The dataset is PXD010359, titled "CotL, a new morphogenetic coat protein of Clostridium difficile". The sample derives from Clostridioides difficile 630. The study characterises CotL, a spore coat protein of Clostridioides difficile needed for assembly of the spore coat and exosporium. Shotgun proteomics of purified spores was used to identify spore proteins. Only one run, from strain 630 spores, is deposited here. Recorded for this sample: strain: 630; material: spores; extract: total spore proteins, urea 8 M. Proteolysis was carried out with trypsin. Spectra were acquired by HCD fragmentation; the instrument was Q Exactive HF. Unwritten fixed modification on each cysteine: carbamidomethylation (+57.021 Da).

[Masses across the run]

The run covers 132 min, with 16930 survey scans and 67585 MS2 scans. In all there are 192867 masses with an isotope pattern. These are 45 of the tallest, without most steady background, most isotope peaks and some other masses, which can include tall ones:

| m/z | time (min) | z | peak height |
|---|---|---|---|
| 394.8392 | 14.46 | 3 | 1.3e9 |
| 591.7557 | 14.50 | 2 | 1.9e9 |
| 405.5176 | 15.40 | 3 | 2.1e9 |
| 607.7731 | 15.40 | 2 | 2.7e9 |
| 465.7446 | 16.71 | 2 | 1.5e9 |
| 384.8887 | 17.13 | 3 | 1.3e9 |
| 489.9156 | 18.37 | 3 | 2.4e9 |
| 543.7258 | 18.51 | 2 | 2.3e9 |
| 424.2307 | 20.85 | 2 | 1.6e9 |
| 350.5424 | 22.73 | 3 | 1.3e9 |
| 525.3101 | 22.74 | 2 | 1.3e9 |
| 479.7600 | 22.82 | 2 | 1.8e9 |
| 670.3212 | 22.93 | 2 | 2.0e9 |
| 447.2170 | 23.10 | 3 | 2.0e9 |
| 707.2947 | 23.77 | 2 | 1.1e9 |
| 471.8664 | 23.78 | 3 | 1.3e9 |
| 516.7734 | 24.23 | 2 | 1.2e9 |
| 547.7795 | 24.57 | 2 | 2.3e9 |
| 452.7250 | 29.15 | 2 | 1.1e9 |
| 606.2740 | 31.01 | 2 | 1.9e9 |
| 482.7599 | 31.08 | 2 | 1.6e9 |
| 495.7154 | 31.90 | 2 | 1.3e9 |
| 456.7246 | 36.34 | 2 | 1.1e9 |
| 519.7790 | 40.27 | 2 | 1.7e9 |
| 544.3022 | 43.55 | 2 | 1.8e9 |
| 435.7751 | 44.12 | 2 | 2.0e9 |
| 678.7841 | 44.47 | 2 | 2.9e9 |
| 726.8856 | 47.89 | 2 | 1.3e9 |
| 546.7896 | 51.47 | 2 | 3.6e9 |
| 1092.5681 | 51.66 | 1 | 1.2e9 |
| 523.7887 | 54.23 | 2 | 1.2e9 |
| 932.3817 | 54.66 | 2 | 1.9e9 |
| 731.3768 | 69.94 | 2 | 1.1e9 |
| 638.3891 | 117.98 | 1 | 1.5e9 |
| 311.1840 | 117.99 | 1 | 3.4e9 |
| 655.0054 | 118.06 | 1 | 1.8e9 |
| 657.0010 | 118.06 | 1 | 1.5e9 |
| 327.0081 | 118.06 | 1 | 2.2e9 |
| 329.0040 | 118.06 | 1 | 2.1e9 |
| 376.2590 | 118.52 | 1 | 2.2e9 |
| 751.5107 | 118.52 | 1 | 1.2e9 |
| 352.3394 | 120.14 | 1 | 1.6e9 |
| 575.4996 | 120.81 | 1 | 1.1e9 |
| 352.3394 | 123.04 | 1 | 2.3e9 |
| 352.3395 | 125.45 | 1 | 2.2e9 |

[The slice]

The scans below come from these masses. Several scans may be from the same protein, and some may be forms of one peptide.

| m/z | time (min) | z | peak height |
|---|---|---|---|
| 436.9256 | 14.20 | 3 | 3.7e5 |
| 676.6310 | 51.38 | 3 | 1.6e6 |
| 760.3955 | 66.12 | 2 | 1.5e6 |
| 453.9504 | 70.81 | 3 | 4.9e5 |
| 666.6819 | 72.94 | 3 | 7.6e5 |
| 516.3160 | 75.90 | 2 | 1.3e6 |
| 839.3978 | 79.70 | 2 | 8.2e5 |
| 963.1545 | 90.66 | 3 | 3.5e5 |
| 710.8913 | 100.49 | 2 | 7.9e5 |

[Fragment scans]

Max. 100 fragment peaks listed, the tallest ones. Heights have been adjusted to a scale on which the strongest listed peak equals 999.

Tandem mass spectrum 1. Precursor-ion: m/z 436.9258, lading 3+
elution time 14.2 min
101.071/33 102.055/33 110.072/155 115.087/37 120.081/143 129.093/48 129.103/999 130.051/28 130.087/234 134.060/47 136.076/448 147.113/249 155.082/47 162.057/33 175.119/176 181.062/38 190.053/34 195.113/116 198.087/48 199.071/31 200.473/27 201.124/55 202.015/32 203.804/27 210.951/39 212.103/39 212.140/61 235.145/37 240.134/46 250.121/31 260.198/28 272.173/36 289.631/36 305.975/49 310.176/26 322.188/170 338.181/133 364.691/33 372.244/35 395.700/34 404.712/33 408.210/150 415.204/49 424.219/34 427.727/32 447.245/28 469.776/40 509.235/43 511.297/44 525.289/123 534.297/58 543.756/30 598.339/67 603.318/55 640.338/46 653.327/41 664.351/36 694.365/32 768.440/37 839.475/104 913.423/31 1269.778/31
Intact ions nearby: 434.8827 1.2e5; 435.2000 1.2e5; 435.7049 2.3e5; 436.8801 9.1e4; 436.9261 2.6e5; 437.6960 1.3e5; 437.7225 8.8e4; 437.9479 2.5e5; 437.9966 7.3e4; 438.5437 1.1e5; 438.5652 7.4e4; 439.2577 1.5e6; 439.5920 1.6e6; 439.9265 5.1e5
Matches:
1. IKEVAKEHNIK: firm
Source protein: tRNA(Ile)-lysidine/2-thiocytidine synthase N-terminal domain-containing protein (CD630_17790, Q186Y8)
Fragment annotation:
m/z 147.113: y1
m/z 260.198: y2
m/z 511.297: y4
m/z 640.338: y5
m/z 768.440: y6
m/z 839.475: y7
m/z 469.776: y8++
m/z 534.297: y9++
m/z 598.339: y10++
m/z 525.289: b9++
m/z 129.103: y1-H2O
m/z 130.087: y1-NH3
m/z 102.055: imm. E
m/z 110.072: imm. H

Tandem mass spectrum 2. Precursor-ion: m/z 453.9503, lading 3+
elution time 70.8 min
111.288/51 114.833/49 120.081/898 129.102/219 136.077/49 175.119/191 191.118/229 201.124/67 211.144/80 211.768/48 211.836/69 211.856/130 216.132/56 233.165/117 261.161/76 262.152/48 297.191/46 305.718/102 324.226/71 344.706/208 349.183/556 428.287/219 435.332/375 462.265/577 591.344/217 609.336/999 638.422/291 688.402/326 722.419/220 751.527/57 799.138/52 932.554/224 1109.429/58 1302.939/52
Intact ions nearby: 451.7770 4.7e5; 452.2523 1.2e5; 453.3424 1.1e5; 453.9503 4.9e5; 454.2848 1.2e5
Matches:
1. ISKVPIIFISSR: firm
Source protein: Stage 0 sporulation protein A homolog (CD630_15310, Q18C50)
Fragment annotation:
m/z 175.119: y1
m/z 262.152: y2
m/z 349.183: y3
m/z 462.265: y4
m/z 609.336: y5
m/z 722.419: y6
m/z 932.554: y8
m/z 201.124: b2
m/z 428.287: b4
m/z 638.422: b6
m/z 211.144: int(PI)
m/z 233.165: int(IF-CO)
m/z 261.161: int(IF)
m/z 324.226: int(PII)
m/z 120.081: imm. F

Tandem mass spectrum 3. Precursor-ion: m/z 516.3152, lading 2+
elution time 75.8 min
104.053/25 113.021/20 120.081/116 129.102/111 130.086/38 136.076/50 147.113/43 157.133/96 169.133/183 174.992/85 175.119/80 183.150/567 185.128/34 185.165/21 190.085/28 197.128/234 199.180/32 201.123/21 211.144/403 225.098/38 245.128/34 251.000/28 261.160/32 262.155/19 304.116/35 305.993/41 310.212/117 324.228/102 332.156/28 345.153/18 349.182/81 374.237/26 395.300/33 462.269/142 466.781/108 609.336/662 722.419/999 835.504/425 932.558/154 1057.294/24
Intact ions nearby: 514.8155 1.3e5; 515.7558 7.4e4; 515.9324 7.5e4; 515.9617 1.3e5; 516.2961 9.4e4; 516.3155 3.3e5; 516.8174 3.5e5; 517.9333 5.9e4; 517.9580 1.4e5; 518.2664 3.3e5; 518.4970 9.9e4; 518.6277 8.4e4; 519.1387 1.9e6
Relative to scan 2, the neutral mass is about 328.21 Da lighter. The peaks in common include that scan's y1, y3, y4, y5, y6 and y8. Moved by the same mass: scan 2's b6 to 310.212 (b3 here).
Matches:
1. VPIIFISSR: good
2. VPLIFLSSR: speculative
Source protein: Stage 0 sporulation protein A homolog (CD630_15310, Q18C50)
Fragment annotation for the first candidate:
m/z 175.119: y1
m/z 349.182: y3
m/z 462.269: y4
m/z 609.336: y5
m/z 722.419: y6
m/z 835.504: y7
m/z 932.558: y8
m/z 466.781: y8++
m/z 197.128: b2
m/z 310.212: b3
m/z 245.128: y2-NH3
m/z 332.156: y3-NH3
m/z 169.133: a2
m/z 183.150: int(PI-CO)
m/z 201.123: int(IS)
m/z 211.144: int(PI)
m/z 261.160: int(IF)
m/z 324.228: int(PII)
m/z 120.081: imm. F

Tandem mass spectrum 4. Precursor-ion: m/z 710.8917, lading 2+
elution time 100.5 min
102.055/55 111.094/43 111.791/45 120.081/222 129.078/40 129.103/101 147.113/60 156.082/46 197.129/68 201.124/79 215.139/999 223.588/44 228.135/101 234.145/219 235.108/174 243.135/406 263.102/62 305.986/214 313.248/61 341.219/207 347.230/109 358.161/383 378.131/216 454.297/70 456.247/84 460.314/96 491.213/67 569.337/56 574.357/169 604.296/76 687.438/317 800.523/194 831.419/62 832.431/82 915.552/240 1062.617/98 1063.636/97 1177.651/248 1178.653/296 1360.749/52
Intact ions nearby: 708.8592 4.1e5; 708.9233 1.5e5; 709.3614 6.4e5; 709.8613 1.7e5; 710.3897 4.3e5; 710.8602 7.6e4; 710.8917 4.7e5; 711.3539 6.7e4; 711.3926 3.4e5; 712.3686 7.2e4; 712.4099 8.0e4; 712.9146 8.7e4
Matches: no reliable match

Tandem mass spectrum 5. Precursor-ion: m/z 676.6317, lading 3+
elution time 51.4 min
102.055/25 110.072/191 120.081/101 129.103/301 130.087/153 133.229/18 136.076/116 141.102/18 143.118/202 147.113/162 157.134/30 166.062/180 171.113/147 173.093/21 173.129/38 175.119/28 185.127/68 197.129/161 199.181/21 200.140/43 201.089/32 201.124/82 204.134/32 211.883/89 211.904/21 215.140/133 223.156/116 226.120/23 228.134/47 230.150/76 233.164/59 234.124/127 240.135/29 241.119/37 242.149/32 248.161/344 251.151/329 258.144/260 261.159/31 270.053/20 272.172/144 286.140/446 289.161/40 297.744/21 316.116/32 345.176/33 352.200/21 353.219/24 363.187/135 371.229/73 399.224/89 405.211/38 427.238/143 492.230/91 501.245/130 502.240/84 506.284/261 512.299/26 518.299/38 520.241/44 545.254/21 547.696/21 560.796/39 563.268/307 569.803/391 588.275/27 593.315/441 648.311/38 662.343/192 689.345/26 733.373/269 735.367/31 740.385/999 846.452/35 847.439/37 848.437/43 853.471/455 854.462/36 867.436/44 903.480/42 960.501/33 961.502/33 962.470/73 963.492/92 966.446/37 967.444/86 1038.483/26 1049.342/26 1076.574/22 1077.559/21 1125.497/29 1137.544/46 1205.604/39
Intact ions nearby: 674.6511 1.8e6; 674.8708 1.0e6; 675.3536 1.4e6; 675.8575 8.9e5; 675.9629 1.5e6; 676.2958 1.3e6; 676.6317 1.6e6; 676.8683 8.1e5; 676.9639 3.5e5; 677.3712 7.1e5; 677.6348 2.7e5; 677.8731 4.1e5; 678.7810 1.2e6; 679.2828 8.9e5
Matches: not identified

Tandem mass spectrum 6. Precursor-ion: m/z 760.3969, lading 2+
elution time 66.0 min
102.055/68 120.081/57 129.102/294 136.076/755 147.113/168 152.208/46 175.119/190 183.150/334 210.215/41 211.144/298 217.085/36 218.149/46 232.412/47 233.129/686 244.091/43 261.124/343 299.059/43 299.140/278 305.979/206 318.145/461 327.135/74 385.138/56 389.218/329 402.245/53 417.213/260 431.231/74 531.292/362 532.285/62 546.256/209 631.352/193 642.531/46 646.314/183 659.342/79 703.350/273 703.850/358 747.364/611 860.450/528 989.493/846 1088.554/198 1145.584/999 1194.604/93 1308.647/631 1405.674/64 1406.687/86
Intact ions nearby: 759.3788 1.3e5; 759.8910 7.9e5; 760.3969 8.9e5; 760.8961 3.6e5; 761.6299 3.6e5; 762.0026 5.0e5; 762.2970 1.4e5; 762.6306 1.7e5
Matches:
1. IPYGVEITDENLR selected as M+1: firm
Source protein: tRNA(Ile)-lysidine/2-thiocytidine synthase N-terminal domain-containing protein (CD630_17790, Q186Y8)
Fragment annotation:
m/z 175.119: y1
m/z 402.245: y3
m/z 531.292: y4
m/z 646.314: y5
m/z 747.364: y6
m/z 860.450: y7
m/z 989.493: y8
m/z 1088.554: y9
m/z 1145.584: y10
m/z 1308.647: y11
m/z 1405.674: y12
m/z 703.350: y12++
m/z 211.144: b2
m/z 431.231: b4
m/z 659.342: b6
m/z 183.150: a2
m/z 233.129: int(PY-CO)
m/z 244.091: int(EN)
m/z 261.124: int(PY)
m/z 318.145: int(PYG)
m/z 417.213: int(PYGV)
m/z 546.256: int(PYGVE)
m/z 102.055: imm. E
m/z 136.076: imm. Y
m/z 703.850: y12++ iso1
m/z 1406.687: y12 iso1

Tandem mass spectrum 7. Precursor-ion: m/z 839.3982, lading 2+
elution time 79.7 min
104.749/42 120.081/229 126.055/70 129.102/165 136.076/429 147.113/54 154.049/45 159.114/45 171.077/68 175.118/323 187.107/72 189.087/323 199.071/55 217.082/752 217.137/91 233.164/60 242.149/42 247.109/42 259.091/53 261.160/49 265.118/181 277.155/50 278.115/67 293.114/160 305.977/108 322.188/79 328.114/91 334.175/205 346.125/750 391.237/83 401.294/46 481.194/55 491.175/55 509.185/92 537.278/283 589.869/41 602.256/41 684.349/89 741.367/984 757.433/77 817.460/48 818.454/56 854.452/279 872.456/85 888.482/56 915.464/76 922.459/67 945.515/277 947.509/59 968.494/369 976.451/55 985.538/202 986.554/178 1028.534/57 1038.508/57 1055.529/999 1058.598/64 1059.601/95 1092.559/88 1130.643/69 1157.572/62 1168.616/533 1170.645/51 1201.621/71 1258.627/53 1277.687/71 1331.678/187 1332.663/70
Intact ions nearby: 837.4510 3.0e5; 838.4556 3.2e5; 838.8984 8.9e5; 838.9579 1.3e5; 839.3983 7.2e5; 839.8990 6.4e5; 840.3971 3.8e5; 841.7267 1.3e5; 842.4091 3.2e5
Matches:
1. SEEYLSNLGFSQFR selected as M+1: firm
Source protein: tRNA(Ile)-lysidine/2-thiocytidine synthase N-terminal domain-containing protein (CD630_17790, Q186Y8)
Fragment annotation:
m/z 175.118: y1
m/z 322.188: y2
m/z 537.278: y4
m/z 684.349: y5
m/z 741.367: y6
m/z 854.452: y7
m/z 968.494: y8
m/z 1055.529: y9
m/z 1168.616: y10
m/z 1331.678: y11
m/z 217.082: b2
m/z 346.125: b3
m/z 509.185: b4
m/z 1038.508: y9-NH3
m/z 199.071: b2-H2O
m/z 328.114: b3-H2O
m/z 491.175: b4-H2O
m/z 189.087: a2
m/z 481.194: a4
m/z 259.091: int(EE)
m/z 265.118: int(EY-CO)
m/z 277.155: int(YL)
m/z 293.114: int(EY)
m/z 120.081: imm. F
m/z 136.076: imm. Y

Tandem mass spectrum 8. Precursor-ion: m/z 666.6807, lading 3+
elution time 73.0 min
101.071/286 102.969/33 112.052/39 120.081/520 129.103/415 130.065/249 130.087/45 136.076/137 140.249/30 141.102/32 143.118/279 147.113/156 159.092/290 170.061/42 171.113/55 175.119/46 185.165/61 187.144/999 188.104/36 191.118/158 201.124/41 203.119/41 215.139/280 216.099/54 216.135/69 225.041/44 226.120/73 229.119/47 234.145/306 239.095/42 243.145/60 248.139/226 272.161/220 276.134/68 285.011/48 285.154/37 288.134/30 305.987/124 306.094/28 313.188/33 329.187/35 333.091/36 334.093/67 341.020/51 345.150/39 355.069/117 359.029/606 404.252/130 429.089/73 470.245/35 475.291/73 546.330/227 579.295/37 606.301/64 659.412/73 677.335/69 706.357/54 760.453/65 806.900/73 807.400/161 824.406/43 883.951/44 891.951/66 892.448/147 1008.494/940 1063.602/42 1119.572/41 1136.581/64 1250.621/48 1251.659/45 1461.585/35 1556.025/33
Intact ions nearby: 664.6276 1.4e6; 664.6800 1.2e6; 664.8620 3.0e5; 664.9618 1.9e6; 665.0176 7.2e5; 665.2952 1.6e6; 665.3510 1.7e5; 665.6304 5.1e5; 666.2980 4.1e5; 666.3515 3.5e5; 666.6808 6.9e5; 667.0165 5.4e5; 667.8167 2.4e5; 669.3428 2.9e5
Matches:
1. TLGLNTFNKPSFACLASR selected as M+1: firm
Source protein: tRNA(Ile)-lysidine/2-thiocytidine synthase N-terminal domain-containing protein (CD630_17790, Q186Y8)
Fragment annotation:
m/z 175.119: y1
m/z 606.301: y5
m/z 677.335: y6
m/z 824.406: y7
m/z 1008.494: y9
m/z 1136.581: y10
m/z 1250.621: y11
m/z 806.900: y14++
m/z 891.951: y16++
m/z 215.139: b2
m/z 272.161: b3
m/z 1119.572: y10-NH3
m/z 187.144: a2
m/z 285.154: int(GLN)
m/z 313.188: int(KPS)
m/z 120.081: imm. F
m/z 807.400: y14++ iso1
m/z 892.448: y16++ iso1

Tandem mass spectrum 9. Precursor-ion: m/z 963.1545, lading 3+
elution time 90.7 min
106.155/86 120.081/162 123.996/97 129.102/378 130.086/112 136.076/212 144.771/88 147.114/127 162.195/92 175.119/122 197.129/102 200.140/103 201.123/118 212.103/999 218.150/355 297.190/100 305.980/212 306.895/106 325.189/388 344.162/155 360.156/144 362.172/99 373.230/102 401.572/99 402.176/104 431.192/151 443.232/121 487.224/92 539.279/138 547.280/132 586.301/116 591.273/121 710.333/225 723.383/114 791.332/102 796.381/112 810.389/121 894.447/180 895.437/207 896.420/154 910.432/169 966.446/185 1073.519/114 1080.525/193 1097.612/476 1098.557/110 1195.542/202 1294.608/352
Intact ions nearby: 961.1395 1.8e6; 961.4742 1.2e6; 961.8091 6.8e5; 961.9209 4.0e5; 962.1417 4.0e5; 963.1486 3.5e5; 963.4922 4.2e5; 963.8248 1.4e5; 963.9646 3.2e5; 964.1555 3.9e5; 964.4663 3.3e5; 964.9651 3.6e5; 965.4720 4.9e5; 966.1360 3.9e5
Matches: unassigned

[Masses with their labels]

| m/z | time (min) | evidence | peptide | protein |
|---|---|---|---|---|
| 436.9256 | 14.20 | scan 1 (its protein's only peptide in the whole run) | IKEVAKEHNIK | tRNA(Ile)-lysidine/2-thiocytidine synthase N-terminal domain-containing protein (Q186Y8) (rests on one peptide) |
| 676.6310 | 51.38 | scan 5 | unassigned | - |
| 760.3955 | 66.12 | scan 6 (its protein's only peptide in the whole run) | IPYGVEITDENLR selected as M+1 | tRNA(Ile)-lysidine/2-thiocytidine synthase N-terminal domain-containing protein (Q186Y8) (rests on one peptide) |
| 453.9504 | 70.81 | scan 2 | ISKVPIIFISSR | Stage 0 sporulation protein A homolog (Q18C50) |
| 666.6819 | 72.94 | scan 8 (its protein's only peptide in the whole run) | TLGLNTFNKPSFACLASR selected as M+1 | tRNA(Ile)-lysidine/2-thiocytidine synthase N-terminal domain-containing protein (Q186Y8) (rests on one peptide) |
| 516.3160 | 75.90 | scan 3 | VPIIFISSR | Stage 0 sporulation protein A homolog (Q18C50) |
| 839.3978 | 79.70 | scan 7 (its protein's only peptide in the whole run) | SEEYLSNLGFSQFR selected as M+1 | tRNA(Ile)-lysidine/2-thiocytidine synthase N-terminal domain-containing protein (Q186Y8) (rests on one peptide) |
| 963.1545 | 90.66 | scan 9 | unassigned | - |
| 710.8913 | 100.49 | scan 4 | unassigned | - |

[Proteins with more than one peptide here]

- Scans 1, 6, 7 and 8: 4 peptides of tRNA(Ile)-lysidine/2-thiocytidine synthase N-terminal domain-containing protein (CD630_17790, Q186Y8). These scans cover residues 106-116, 162-192 and 197-210 of its 267 residues.
- Scans 2 and 3: 2 peptides of Stage 0 sporulation protein A homolog (CD630_15310, Q18C50). These scans cover residues 70-81 of its 224 residues.